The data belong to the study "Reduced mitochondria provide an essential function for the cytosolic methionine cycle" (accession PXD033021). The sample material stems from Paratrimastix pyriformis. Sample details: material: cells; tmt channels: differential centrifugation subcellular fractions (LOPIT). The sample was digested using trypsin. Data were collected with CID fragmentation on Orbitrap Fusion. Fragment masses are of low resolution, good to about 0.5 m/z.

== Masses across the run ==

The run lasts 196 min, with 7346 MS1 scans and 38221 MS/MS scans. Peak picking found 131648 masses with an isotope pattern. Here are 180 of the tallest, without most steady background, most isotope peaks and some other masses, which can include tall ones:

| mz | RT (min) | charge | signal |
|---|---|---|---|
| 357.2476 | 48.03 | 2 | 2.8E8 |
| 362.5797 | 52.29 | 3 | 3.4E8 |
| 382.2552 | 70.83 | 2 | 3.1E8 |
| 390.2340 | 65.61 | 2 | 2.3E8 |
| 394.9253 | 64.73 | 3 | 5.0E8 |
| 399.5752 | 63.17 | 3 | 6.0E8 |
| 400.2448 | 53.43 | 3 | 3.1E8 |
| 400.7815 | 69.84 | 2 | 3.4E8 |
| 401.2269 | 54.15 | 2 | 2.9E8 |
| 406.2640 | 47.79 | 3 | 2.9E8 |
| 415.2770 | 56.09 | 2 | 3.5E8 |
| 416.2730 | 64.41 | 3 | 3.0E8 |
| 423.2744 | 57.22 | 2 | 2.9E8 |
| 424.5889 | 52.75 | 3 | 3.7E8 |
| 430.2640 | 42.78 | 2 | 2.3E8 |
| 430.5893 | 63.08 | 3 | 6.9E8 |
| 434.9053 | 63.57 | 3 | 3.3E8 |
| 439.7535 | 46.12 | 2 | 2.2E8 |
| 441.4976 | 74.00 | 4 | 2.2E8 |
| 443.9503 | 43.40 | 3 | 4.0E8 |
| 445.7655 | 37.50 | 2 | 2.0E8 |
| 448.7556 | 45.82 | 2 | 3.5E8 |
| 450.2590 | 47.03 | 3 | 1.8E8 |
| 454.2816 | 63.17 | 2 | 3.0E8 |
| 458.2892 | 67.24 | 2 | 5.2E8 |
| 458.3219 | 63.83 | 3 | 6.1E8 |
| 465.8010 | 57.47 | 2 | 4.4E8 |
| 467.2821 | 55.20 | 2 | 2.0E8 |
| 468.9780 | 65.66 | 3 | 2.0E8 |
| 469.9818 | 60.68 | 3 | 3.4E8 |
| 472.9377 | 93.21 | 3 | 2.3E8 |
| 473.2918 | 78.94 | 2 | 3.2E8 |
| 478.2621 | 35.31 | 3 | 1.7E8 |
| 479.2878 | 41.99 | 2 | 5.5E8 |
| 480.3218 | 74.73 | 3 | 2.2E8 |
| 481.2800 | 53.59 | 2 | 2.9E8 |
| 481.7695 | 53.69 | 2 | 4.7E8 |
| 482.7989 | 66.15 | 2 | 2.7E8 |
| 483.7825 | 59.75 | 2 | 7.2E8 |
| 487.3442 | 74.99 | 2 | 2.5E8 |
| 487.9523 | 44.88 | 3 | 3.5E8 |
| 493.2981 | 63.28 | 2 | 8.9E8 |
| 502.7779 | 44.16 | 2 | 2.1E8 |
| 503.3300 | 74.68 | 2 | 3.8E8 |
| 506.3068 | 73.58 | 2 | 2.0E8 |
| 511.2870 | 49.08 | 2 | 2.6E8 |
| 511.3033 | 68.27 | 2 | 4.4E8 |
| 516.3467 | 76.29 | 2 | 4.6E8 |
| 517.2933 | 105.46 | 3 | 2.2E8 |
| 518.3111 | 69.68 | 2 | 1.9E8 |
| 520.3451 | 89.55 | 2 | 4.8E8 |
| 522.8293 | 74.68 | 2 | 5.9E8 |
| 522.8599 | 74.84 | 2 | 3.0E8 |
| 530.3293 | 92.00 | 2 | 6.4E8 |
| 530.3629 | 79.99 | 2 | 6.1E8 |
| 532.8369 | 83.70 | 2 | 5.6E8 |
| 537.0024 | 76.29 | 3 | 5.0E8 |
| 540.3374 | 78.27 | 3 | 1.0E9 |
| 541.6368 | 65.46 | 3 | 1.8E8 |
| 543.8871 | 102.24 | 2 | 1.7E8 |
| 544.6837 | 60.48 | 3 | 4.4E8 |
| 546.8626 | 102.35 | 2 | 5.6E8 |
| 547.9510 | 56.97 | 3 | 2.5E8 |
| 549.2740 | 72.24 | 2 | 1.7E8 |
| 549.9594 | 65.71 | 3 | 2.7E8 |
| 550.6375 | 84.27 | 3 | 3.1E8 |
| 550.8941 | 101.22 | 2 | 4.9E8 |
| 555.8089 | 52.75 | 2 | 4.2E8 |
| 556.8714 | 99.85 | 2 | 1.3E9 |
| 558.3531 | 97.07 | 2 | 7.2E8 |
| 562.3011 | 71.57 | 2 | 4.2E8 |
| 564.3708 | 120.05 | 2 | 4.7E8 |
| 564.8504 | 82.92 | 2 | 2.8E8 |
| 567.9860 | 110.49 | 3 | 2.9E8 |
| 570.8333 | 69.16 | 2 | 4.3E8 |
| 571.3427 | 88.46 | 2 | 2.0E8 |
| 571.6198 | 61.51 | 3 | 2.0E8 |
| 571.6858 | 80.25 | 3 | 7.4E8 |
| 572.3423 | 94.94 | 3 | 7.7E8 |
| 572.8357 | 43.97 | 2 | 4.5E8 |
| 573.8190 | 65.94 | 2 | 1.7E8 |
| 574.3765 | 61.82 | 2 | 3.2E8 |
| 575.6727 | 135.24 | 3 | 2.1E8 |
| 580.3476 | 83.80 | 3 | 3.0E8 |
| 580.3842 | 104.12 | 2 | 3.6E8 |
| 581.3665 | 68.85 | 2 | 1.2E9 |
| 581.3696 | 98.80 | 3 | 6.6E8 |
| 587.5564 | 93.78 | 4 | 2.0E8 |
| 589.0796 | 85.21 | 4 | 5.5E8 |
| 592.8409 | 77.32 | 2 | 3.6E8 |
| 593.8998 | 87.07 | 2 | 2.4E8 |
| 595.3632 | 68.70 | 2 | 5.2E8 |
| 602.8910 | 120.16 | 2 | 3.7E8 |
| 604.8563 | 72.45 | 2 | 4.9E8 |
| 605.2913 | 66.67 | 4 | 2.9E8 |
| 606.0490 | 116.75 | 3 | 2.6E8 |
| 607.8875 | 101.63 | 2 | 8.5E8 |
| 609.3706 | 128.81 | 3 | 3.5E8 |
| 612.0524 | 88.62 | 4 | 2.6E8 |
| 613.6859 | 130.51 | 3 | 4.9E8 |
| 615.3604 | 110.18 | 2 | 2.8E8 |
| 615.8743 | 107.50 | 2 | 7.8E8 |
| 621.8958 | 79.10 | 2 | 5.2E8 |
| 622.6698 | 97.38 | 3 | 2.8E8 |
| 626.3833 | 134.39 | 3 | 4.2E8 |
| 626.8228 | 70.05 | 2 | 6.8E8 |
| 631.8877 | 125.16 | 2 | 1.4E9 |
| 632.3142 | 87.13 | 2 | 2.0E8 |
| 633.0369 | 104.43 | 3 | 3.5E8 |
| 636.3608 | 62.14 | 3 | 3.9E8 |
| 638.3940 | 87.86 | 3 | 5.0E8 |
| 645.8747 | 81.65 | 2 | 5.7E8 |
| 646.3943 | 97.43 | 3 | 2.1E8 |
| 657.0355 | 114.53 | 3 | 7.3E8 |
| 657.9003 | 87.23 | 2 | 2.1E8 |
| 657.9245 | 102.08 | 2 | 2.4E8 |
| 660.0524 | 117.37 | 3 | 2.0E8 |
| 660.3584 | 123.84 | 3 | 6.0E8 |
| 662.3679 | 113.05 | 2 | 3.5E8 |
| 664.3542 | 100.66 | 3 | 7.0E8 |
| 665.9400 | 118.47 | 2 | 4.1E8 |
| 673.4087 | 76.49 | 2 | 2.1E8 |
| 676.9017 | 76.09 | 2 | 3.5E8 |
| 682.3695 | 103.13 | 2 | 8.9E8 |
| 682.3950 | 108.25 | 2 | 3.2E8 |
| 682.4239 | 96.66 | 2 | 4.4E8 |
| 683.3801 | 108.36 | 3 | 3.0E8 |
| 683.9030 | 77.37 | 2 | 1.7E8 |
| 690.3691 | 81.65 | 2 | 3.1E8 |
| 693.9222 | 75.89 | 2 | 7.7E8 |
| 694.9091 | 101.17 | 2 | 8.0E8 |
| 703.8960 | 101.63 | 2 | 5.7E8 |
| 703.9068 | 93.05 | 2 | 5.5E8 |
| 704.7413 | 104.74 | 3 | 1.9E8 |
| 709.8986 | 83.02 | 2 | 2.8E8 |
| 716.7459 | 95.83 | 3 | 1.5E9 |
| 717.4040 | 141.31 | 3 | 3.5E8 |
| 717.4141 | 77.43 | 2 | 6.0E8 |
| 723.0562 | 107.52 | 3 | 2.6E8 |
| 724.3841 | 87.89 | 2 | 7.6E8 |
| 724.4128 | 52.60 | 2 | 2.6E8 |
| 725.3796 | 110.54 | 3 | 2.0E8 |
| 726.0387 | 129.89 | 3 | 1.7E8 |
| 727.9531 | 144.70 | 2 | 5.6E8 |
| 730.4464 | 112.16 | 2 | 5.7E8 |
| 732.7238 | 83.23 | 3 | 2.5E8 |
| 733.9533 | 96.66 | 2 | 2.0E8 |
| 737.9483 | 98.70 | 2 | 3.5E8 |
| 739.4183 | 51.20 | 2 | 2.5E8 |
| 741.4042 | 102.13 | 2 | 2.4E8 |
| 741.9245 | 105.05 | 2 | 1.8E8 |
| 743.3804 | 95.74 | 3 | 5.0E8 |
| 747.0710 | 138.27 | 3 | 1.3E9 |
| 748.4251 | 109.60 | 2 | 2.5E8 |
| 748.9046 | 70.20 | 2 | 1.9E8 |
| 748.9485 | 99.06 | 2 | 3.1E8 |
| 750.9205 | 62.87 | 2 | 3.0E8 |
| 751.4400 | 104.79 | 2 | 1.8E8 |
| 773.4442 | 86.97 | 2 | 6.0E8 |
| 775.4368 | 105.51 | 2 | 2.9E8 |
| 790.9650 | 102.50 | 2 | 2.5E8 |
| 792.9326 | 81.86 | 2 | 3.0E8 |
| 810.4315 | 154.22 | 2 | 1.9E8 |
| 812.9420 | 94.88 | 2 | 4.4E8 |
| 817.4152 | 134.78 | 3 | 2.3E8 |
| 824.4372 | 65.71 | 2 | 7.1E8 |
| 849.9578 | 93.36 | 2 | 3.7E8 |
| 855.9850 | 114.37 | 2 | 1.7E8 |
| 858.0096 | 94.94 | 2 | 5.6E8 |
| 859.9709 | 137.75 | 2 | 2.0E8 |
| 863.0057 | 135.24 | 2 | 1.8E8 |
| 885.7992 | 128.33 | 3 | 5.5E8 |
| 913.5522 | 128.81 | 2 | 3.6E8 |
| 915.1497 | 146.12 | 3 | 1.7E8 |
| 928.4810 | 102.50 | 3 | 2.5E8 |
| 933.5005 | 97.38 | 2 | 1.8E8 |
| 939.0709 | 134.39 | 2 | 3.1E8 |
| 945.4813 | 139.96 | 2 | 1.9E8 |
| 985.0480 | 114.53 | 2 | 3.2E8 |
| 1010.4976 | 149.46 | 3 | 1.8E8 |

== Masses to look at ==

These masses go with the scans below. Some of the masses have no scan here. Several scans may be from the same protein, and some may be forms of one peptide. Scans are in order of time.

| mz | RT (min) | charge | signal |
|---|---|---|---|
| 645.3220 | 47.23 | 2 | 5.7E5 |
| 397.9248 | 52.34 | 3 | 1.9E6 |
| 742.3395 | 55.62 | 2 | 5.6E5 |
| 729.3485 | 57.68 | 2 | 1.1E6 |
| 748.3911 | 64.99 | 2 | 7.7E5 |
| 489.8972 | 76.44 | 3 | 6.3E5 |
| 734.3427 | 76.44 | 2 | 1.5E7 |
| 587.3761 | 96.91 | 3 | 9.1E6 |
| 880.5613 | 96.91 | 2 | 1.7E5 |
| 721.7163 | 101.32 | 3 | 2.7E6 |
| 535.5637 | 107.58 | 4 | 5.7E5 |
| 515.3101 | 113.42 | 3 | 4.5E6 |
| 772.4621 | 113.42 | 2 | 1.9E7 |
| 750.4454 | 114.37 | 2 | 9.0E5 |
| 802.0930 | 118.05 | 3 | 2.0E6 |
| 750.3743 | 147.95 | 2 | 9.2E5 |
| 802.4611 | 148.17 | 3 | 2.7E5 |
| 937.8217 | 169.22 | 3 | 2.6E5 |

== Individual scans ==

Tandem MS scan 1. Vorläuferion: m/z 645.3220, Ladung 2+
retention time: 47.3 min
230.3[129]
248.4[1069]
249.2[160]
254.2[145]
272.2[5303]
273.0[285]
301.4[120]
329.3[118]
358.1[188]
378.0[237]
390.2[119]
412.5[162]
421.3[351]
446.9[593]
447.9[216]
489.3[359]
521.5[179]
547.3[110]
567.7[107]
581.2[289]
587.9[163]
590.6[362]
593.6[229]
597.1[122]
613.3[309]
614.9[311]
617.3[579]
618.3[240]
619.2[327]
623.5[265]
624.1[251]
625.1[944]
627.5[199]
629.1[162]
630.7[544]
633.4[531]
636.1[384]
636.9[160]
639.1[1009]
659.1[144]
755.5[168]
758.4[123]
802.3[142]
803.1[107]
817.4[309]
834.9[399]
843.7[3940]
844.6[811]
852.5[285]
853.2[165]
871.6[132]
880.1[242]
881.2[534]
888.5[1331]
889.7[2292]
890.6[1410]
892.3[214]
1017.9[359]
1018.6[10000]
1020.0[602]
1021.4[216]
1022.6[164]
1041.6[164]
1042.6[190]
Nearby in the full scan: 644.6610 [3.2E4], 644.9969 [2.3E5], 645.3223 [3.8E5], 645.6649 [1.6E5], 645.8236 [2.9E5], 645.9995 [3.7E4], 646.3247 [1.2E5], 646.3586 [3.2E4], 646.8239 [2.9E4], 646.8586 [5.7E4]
Peptide matches: no peptide assigned

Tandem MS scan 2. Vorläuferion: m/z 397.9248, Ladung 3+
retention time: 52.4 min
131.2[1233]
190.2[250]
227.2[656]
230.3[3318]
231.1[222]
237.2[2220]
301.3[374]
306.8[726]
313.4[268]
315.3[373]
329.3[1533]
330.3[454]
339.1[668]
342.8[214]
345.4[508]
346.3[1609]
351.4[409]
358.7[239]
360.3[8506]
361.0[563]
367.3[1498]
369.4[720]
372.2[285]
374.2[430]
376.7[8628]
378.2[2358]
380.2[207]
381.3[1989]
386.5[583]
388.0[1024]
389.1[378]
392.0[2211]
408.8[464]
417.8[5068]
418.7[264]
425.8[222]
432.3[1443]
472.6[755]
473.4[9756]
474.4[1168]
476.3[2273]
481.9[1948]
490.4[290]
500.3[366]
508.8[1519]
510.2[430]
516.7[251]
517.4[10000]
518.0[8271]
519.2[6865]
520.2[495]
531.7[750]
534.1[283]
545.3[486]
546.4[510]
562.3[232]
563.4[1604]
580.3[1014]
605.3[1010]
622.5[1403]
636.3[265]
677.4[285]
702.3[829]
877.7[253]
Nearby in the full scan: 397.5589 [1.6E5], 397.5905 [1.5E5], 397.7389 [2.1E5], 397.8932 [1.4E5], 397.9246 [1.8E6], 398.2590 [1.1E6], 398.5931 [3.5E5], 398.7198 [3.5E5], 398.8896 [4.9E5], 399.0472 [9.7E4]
Peptide matches: unidentified

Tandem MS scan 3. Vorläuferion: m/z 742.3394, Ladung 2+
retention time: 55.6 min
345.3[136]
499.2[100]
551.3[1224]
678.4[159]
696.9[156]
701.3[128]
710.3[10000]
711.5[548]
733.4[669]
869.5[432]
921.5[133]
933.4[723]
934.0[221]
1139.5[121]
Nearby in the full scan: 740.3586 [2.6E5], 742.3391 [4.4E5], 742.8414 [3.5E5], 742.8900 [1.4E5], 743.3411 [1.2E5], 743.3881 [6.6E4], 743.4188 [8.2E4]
Peptide matches: {"(tmt)-DAM(ox)AALDSC(cam)ER": "strong"}
From: Succinate-semialdehyde dehydrogenase, mitochondrial (PAPYR_4398, A0ABQ8UMG2)
Annotated peaks:
  345.3 b1
  551.3 y4
  733.4 p-18^2+
  933.4 b7

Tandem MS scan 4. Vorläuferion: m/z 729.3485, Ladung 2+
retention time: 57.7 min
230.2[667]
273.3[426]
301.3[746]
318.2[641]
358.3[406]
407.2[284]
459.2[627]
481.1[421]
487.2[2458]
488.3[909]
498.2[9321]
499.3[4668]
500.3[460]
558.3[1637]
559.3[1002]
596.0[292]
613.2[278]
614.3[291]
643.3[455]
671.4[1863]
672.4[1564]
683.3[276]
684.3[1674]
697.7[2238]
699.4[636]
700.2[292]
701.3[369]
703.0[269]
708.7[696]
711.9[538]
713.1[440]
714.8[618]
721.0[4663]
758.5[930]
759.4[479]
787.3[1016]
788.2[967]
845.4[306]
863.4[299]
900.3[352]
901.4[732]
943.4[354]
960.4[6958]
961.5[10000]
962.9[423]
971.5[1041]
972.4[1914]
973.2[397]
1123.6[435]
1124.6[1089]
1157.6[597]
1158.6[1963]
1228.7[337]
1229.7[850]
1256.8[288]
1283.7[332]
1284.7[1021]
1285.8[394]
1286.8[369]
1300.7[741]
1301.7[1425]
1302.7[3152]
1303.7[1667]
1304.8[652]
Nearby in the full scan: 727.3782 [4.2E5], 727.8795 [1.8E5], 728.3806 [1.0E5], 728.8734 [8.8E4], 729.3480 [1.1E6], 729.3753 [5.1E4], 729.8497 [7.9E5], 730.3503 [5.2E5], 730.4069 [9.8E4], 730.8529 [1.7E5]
Peptide matches: {"(tmt)-AGEAISSDYC(cam)R": "very strong"}
From: E3 ubiquitin protein ligase (PAPYR_3545, A0ABQ8UPF6)
Annotated peaks:
  273.3 a1
  301.3 b1
  318.2 y2-17
  358.3 b2
  459.2 a3
  487.2 b3
  488.3 b3 13C
  498.2 y3
  558.3 b4
  613.2 y4
  671.4 b5
  758.5 b6
  759.4 b6 13C
  787.3 y6
  845.4 b7
  900.3 y7
  960.4 b8
  971.5 y8
  1123.6 b9
  1157.6 y10
  1283.7 b10

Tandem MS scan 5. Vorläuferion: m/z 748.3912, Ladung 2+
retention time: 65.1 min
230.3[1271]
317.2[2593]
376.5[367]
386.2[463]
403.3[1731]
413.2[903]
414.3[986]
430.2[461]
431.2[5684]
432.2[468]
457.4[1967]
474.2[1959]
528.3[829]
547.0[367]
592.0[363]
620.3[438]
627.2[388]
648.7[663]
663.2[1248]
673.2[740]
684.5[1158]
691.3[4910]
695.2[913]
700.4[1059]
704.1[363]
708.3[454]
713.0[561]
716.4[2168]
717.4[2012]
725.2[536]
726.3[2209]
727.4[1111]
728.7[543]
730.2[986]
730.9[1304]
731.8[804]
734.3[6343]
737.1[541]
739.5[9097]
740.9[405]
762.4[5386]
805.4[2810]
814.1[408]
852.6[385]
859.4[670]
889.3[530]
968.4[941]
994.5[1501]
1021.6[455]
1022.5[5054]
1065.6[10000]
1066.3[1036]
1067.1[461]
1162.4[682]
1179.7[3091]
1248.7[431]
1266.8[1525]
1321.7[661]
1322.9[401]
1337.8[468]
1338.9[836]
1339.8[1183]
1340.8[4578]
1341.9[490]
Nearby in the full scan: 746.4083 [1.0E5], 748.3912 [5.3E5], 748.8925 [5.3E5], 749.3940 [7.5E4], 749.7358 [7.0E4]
Peptide matches: {"(tmt)-SNPYAPYPTTR": "very strong"}
From: a variant or close relative of Uncharacterized protein (PAPYR_9367, A0ABQ8UE31)
Annotated peaks:
  317.2 b1
  403.3 a2
  413.2 b2-18
  414.3 b2-17
  431.2 b2
  432.2 b2 13C
  474.2 y4
  528.3 b3
  620.3 y5-17
  691.3 b4
  716.4 y6-18
  734.3 y6
  739.5 p-18^2+
  762.4 b5
  805.4 y7
  859.4 b6
  968.4 y8
  994.5 a7
  1022.5 b7
  1065.6 y9
  1179.7 y10
  1321.7 b10
  1322.9 b10 13C

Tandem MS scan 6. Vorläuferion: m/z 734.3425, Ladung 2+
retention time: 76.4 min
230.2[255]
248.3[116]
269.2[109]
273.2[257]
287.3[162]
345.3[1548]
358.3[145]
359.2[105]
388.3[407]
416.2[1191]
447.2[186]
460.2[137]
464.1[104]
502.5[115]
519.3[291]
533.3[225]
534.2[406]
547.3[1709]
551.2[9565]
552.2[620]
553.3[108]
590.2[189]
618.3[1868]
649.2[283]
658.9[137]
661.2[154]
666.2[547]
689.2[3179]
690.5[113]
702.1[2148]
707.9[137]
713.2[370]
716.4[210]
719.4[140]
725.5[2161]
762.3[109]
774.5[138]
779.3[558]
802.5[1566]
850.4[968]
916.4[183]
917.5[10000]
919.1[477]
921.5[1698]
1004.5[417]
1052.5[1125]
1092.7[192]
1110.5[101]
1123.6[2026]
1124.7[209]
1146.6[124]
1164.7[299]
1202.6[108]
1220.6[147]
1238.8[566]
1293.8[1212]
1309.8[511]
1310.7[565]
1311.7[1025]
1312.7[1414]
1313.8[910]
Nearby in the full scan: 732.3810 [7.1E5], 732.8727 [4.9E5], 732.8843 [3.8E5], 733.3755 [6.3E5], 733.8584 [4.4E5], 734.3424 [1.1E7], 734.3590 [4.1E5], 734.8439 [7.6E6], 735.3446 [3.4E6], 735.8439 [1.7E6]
Relative to scan 3, this peptide measures about 15.99 Da lighter. Recurring here: scan 3's b1 and y4. Moved by the same mass: scan 3's b7 to 917.5.
Peptide matches: {"(tmt)-DAMAALDSC(cam)ER": "very strong"}
From: Succinate-semialdehyde dehydrogenase, mitochondrial (PAPYR_4398, A0ABQ8UMG2)
Annotated peaks:
  345.3 b1
  388.3 a2
  416.2 b2
  519.3 a3
  533.3 y4-18
  534.2 y4-17
  547.3 b3
  551.2 y4
  552.2 y4 13C
  618.3 b4
  649.2 y5-17
  666.2 y5
  689.2 b5
  725.5 p-18^2+
  779.3 y6
  802.5 b6
  850.4 y7
  917.5 b7
  921.5 y8
  1004.5 b8
  1052.5 y9
  1123.6 y10
  1124.7 y10 13C
  1164.7 b9

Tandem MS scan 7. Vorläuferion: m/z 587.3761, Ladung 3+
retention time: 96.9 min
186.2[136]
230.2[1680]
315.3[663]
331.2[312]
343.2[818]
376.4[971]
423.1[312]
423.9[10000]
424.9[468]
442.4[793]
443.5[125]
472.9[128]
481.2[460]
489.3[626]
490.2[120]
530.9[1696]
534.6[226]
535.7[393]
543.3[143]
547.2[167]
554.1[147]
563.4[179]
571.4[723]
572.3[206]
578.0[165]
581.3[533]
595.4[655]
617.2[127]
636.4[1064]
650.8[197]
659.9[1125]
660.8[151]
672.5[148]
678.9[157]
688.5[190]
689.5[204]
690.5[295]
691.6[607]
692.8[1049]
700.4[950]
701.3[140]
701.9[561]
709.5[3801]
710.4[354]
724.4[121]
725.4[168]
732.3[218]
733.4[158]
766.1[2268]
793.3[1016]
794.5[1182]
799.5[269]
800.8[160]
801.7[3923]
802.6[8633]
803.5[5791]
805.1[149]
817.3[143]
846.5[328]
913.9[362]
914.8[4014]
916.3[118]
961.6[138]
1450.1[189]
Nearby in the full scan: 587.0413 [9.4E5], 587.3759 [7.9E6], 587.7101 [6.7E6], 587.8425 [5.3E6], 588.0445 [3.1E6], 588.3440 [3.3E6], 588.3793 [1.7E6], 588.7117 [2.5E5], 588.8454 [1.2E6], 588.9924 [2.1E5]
Peptide matches: {"(tmt)-IVEEVDK(tmt)LK(tmt)": "very strong"}
From: Succinate-semialdehyde dehydrogenase, mitochondrial (PAPYR_4398, A0ABQ8UMG2)
Annotated peaks:
  315.3 a1
  343.2 b1
  376.4 y1
  423.9 y3^2+
  442.4 b2
  443.5 b2 13C
  481.2 y4^2+
  489.3 y2
  490.2 y2 13C
  530.9 y5^2+
  571.4 b3
  572.3 b3 13C
  595.4 y6^2+
  636.4 b7^2+
  659.9 y7^2+
  692.8 b8^2+
  700.4 b4
  701.3 b4 13C
  709.5 y8^2+
  799.5 b5
  846.5 y3
  961.6 y4

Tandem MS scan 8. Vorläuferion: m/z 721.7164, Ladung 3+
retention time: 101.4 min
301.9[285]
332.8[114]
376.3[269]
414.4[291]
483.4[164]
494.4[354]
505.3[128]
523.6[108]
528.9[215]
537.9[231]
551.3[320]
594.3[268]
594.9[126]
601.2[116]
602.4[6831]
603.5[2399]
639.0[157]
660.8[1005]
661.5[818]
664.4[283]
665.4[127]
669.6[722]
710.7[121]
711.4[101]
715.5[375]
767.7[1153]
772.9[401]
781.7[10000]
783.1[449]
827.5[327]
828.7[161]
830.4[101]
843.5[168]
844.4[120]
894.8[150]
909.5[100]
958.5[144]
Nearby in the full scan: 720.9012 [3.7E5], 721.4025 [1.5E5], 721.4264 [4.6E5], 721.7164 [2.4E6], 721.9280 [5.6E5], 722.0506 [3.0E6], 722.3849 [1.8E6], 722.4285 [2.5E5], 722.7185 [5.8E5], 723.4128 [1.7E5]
Peptide matches: {"(tmt)-LAHLYC(cam)SMDQIPEK(tmt)": "very strong"}
From: Succinate-semialdehyde dehydrogenase, mitochondrial (PAPYR_4398, A0ABQ8UMG2)
Annotated peaks:
  301.9 y3^2+
  376.3 y1
  494.4 b6^2+
  528.9 b7-18^2+
  537.9 b7^2+
  551.3 b3
  594.3 b8-18^2+
  602.4 y3
  660.8 b9^2+
  664.4 b4
  665.4 b4 13C
  715.5 y4
  781.7 b11^2+
  827.5 b5
  828.7 b5 13C

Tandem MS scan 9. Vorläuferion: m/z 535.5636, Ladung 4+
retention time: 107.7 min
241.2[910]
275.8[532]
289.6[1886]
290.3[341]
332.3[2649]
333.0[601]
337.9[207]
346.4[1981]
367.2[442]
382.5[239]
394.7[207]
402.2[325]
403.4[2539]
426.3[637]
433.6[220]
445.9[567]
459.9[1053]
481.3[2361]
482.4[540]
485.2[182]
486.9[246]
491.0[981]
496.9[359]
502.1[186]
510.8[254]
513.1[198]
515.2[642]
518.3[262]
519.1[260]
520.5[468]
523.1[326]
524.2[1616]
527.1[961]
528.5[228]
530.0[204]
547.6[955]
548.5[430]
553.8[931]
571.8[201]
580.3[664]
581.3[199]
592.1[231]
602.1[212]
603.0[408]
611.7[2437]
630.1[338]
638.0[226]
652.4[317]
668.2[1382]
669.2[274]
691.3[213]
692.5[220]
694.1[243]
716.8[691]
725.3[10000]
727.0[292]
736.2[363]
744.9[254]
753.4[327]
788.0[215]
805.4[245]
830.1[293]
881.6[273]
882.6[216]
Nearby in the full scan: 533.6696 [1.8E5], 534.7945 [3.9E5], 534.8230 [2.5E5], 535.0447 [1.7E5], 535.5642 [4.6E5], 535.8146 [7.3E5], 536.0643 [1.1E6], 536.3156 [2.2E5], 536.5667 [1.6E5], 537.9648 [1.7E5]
Peptide matches: {"(tmt)-HNPLNIQIVQTILHNR": "very strong"}
From: Succinate-semialdehyde dehydrogenase, mitochondrial (PAPYR_4398, A0ABQ8UMG2)
Annotated peaks:
  241.2 b2^2+
  346.4 b4^2+
  367.2 b1
  403.4 b5^2+
  426.3 y3
  459.9 b6^2+
  481.3 b2
  482.4 b2 13C
  491.0 y8^2+
  524.2 b7^2+
  547.6 y9^2+
  553.8 y14^3+
  611.7 y10^2+
  652.4 y5
  668.2 y11^2+
  725.3 y12^2+
  753.4 y6
  830.1 y14^2+
  881.6 y7

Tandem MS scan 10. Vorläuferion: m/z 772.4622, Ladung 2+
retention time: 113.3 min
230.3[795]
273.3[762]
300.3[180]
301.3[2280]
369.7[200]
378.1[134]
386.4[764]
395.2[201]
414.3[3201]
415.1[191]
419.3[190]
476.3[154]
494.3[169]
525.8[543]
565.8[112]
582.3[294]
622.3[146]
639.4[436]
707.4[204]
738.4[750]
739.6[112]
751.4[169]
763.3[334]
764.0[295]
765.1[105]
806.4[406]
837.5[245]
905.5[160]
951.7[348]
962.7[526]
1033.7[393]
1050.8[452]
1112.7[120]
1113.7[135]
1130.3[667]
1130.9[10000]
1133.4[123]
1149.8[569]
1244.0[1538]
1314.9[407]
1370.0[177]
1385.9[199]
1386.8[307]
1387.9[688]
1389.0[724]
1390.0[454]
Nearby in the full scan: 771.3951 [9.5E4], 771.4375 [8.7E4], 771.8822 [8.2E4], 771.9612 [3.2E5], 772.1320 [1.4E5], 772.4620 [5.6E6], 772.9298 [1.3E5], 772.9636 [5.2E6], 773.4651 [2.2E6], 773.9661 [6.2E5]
Peptide matches: {"(tmt)-ALPAGVVNVVYGR": "very strong"}
From: Succinate-semialdehyde dehydrogenase, mitochondrial (PAPYR_4398, A0ABQ8UMG2)
Annotated peaks:
  273.3 a1
  301.3 b1
  386.4 a2
  395.2 y3
  414.3 b2
  415.1 b2 13C
  582.3 b4
  639.4 b5
  707.4 y6
  738.4 b6
  806.4 y7
  837.5 b7
  951.7 b8
  962.7 y9
  1050.8 b9
  1130.9 y11
  1149.8 b10
  1244.0 y12

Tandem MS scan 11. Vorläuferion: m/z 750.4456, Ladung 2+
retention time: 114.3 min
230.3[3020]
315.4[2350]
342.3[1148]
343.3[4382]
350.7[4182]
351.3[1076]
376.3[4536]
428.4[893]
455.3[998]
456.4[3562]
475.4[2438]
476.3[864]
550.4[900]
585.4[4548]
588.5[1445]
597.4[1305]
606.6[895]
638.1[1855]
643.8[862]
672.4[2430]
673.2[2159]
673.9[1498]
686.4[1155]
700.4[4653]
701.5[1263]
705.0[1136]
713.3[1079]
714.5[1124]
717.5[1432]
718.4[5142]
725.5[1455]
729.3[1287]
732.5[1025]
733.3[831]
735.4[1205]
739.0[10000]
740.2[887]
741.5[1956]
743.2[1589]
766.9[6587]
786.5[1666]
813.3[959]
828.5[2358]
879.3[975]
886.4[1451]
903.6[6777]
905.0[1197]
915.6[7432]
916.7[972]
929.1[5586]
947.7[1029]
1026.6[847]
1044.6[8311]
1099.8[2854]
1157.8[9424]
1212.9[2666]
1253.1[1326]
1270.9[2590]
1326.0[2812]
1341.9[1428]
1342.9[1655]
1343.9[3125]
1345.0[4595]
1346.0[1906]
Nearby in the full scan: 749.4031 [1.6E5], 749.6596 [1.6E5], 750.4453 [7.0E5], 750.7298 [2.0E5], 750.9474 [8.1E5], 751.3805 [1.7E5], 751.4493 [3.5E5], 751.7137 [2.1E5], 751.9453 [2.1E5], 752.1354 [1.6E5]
Peptide matches: {"(tmt)-LIESAC(cam)PVLLR": "very strong"}
From: Importin subunit alpha (PAPYR_511, A0ABQ8UTT1)
Annotated peaks:
  315.4 a1
  343.3 b1
  428.4 a2
  456.4 b2
  585.4 b3
  597.4 y5
  672.4 b4
  725.5 b5-18
  741.5 p-18^2+
  828.5 y7
  903.6 b6
  915.6 y8
  916.7 y8 13C
  1026.6 y9-18
  1044.6 y9
  1099.8 b8
  1157.8 y10
  1212.9 b9
  1326.0 b10

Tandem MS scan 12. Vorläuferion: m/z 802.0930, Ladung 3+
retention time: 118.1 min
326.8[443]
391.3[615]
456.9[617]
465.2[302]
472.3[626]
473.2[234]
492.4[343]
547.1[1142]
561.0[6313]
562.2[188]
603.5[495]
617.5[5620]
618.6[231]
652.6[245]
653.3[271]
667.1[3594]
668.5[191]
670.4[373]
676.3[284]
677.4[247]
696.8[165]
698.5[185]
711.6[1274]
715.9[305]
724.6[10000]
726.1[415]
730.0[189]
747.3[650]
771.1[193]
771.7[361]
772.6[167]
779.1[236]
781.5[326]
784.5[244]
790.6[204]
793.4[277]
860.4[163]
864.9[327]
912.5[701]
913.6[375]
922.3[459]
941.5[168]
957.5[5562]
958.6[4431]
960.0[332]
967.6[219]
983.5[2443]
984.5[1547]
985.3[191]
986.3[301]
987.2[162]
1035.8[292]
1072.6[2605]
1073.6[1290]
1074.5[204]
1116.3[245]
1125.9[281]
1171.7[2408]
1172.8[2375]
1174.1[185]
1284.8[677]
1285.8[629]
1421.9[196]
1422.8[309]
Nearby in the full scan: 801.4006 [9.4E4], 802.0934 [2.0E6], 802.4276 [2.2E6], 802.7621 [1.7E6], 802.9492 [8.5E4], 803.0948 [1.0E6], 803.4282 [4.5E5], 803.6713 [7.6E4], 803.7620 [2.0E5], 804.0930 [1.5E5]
Peptide matches: {"(tmt)-GANPTEIAHLVDPLANQVC(cam)R": "very strong"}
From: Succinate-semialdehyde dehydrogenase, mitochondrial (PAPYR_4398, A0ABQ8UMG2)
Annotated peaks:
  472.3 b3
  473.2 b3 13C
  561.0 b9^2+
  617.5 b10^2+
  667.1 b11^2+
  670.4 b5
  676.3 y5
  711.6 y12^2+
  724.6 b12^2+
  781.5 b6-18
  864.9 b15^2+
  912.5 b7
  913.6 b7 13C
  922.3 b16^2+
  957.5 y8
  983.5 b8
  984.5 b8 13C
  986.3 b17^2+
  1035.8 b18^2+
  1072.6 y9
  1073.6 y9 13C
  1171.7 y10
  1284.8 y11
  1285.8 y11 13C

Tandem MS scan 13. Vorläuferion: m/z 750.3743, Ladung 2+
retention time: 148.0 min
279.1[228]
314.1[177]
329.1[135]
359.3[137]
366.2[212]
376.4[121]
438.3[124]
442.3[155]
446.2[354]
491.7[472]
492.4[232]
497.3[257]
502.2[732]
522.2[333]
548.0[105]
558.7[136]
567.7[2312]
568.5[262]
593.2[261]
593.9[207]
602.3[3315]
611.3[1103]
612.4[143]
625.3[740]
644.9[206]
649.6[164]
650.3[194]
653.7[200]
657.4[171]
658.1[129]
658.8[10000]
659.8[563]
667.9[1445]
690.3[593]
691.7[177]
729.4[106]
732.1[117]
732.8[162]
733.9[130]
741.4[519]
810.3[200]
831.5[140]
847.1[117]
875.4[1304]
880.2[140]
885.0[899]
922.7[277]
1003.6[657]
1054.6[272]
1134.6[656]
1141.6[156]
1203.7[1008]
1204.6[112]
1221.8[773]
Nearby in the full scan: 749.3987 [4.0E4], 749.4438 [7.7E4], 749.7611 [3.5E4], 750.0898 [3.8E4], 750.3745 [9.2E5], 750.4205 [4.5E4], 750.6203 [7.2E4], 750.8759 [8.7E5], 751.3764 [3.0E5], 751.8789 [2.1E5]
Peptide matches: {"(tmt)-ESPFGQQMSIF": "very strong"}
From: Succinate-semialdehyde dehydrogenase, mitochondrial (PAPYR_4398, A0ABQ8UMG2)
Annotated peaks:
  279.1 y2
  366.2 y3
  446.2 b2
  497.3 y4
  625.3 y5
  690.3 b4
  741.4 p-18^2+
  810.3 y7
  875.4 b6
  1003.6 b7
  1054.6 y9
  1134.6 b8
  1203.7 b9-18
  1221.8 b9

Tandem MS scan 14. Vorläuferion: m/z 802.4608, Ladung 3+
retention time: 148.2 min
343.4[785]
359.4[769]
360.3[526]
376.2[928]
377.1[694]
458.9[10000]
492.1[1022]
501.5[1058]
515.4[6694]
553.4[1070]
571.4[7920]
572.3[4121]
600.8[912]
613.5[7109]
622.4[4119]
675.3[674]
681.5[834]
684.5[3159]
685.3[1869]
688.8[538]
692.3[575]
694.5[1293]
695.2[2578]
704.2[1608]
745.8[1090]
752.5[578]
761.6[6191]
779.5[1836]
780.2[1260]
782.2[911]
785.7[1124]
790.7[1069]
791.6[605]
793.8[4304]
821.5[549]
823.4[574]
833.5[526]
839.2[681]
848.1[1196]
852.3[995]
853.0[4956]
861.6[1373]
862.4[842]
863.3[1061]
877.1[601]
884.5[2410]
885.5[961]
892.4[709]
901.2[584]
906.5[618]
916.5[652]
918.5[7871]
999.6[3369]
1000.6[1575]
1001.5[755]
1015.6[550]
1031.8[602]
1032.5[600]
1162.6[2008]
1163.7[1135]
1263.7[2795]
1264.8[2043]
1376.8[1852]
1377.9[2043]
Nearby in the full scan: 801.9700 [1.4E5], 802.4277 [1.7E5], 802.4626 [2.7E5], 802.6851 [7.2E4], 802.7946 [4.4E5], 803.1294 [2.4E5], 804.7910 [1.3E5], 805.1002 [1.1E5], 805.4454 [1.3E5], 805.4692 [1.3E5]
Peptide matches: {"(tmt)-LPLPEHIITYDSILPDIAR": "very strong"}
From: Mannosyltransferase (PAPYR_2162, A0ABQ8UU14)
Annotated peaks:
  343.4 b1
  359.4 y3
  458.9 b6^2+
  515.4 b7^2+
  553.4 b3
  571.4 y5
  613.5 b9-18^2+
  622.4 b9^2+
  684.5 y6
  688.8 y12^2+
  695.2 b10-18^2+
  704.2 b10^2+
  745.8 y13^2+
  752.5 b11-18^2+
  761.6 b11^2+
  779.5 b5
  861.6 b13^2+
  884.5 y8
  885.5 y8 13C
  916.5 b6
  999.6 y9
  1000.6 y9 13C
  1162.6 y10
  1163.7 y10 13C
  1263.7 y11
  1264.8 y11 13C
  1376.8 y12

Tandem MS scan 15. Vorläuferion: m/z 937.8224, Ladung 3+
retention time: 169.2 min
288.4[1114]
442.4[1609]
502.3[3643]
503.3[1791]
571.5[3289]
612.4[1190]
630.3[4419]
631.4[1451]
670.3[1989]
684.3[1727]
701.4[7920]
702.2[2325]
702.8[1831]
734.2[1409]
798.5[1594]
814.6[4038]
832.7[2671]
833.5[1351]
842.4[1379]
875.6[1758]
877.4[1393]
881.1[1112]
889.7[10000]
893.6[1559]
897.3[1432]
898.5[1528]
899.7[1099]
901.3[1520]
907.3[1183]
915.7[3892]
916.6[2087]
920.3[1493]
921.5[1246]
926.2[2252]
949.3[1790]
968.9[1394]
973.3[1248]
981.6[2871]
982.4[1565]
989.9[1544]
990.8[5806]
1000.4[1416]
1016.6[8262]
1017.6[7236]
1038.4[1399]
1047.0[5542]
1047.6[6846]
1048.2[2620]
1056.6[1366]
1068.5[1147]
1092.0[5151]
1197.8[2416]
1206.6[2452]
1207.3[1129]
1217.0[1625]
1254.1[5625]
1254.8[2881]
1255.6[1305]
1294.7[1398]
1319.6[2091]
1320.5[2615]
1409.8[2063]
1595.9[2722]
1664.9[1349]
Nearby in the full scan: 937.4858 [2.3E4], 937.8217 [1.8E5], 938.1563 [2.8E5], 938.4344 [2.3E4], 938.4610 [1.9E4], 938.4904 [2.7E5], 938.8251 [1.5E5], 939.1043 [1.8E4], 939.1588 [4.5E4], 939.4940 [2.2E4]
Peptide matches: {"(tmt)-LVEVGSSDYDDGESITTLAQTLLR": "very strong"}
From: Importin subunit alpha (PAPYR_511, A0ABQ8UTT1)
Annotated peaks:
  288.4 y2
  442.4 b2
  502.3 y4
  571.5 b3
  612.4 y5-18
  630.3 y5
  631.4 y5 13C
  670.3 b4
  701.4 y6
  734.2 b12^2+
  798.5 b13^2+
  814.6 y7
  842.4 b14^2+
  889.7 b15-18^2+ or y16-18^2+
  915.7 y8
  916.6 y8 13C
  949.3 b16^2+
  990.8 b17-18^2+ or y18-18^2+
  1016.6 y9 or b8
  1047.0 b18-18^2+
  1092.0 b19^2+
  1206.6 b21^2+
  1217.0 y11
  1294.7 b10
  1319.6 b23^2+
  1409.8 b11
  1595.9 b13
  1664.9 b14-18

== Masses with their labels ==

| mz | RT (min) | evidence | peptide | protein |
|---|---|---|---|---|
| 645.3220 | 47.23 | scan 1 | no label | - |
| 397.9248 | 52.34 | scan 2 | no label | - |
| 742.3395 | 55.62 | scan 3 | (tmt)-DAM(ox)AALDSC(cam)ER | Succinate-semialdehyde dehydrogenase, mitochondrial (A0ABQ8UMG2) |
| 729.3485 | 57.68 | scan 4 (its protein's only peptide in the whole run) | (tmt)-AGEAISSDYC(cam)R | E3 ubiquitin protein ligase (A0ABQ8UPF6) (rests on one peptide) |
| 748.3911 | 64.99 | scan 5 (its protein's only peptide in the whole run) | (tmt)-SNPYAPYPTTR | a variant or close relative of Uncharacterized protein (A0ABQ8UE31) (rests on one peptide) |
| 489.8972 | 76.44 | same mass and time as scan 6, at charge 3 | (tmt)-DAMAALDSC(cam)ER | Succinate-semialdehyde dehydrogenase, mitochondrial (A0ABQ8UMG2) |
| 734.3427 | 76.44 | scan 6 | (tmt)-DAMAALDSC(cam)ER | Succinate-semialdehyde dehydrogenase, mitochondrial (A0ABQ8UMG2) |
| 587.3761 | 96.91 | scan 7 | (tmt)-IVEEVDK(tmt)LK(tmt) | Succinate-semialdehyde dehydrogenase, mitochondrial (A0ABQ8UMG2) |
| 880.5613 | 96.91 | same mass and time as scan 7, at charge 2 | (tmt)-IVEEVDK(tmt)LK(tmt) | Succinate-semialdehyde dehydrogenase, mitochondrial (A0ABQ8UMG2) |
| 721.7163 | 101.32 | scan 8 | (tmt)-LAHLYC(cam)SMDQIPEK(tmt) | Succinate-semialdehyde dehydrogenase, mitochondrial (A0ABQ8UMG2) |
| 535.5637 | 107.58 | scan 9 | (tmt)-HNPLNIQIVQTILHNR | Succinate-semialdehyde dehydrogenase, mitochondrial (A0ABQ8UMG2) |
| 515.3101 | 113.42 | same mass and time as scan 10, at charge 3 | (tmt)-ALPAGVVNVVYGR | Succinate-semialdehyde dehydrogenase, mitochondrial (A0ABQ8UMG2) |
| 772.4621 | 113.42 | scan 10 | (tmt)-ALPAGVVNVVYGR | Succinate-semialdehyde dehydrogenase, mitochondrial (A0ABQ8UMG2) |
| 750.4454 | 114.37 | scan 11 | (tmt)-LIESAC(cam)PVLLR | Importin subunit alpha (A0ABQ8UTT1) |
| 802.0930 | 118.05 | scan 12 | (tmt)-GANPTEIAHLVDPLANQVC(cam)R | Succinate-semialdehyde dehydrogenase, mitochondrial (A0ABQ8UMG2) |
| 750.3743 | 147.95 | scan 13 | (tmt)-ESPFGQQMSIF | Succinate-semialdehyde dehydrogenase, mitochondrial (A0ABQ8UMG2) |
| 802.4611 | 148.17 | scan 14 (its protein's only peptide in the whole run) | (tmt)-LPLPEHIITYDSILPDIAR | Mannosyltransferase (A0ABQ8UU14) (rests on one peptide) |
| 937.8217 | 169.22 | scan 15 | (tmt)-LVEVGSSDYDDGESITTLAQTLLR | Importin subunit alpha (A0ABQ8UTT1) |

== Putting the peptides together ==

- Scans 3, 6, 7, 8, 9, 10, 12 and 13: 7 peptides of Succinate-semialdehyde dehydrogenase, mitochondrial (PAPYR_4398, A0ABQ8UMG2). These scans cover residues 23-36, 93-103, 248-260, 356-364, 457-487 and 533-548 of its 559 residues.
- Scans 11 and 15: 2 peptides of Importin subunit alpha (PAPYR_511, A0ABQ8UTT1). These scans cover residues 50-60 and 415-438 of its 502 residues.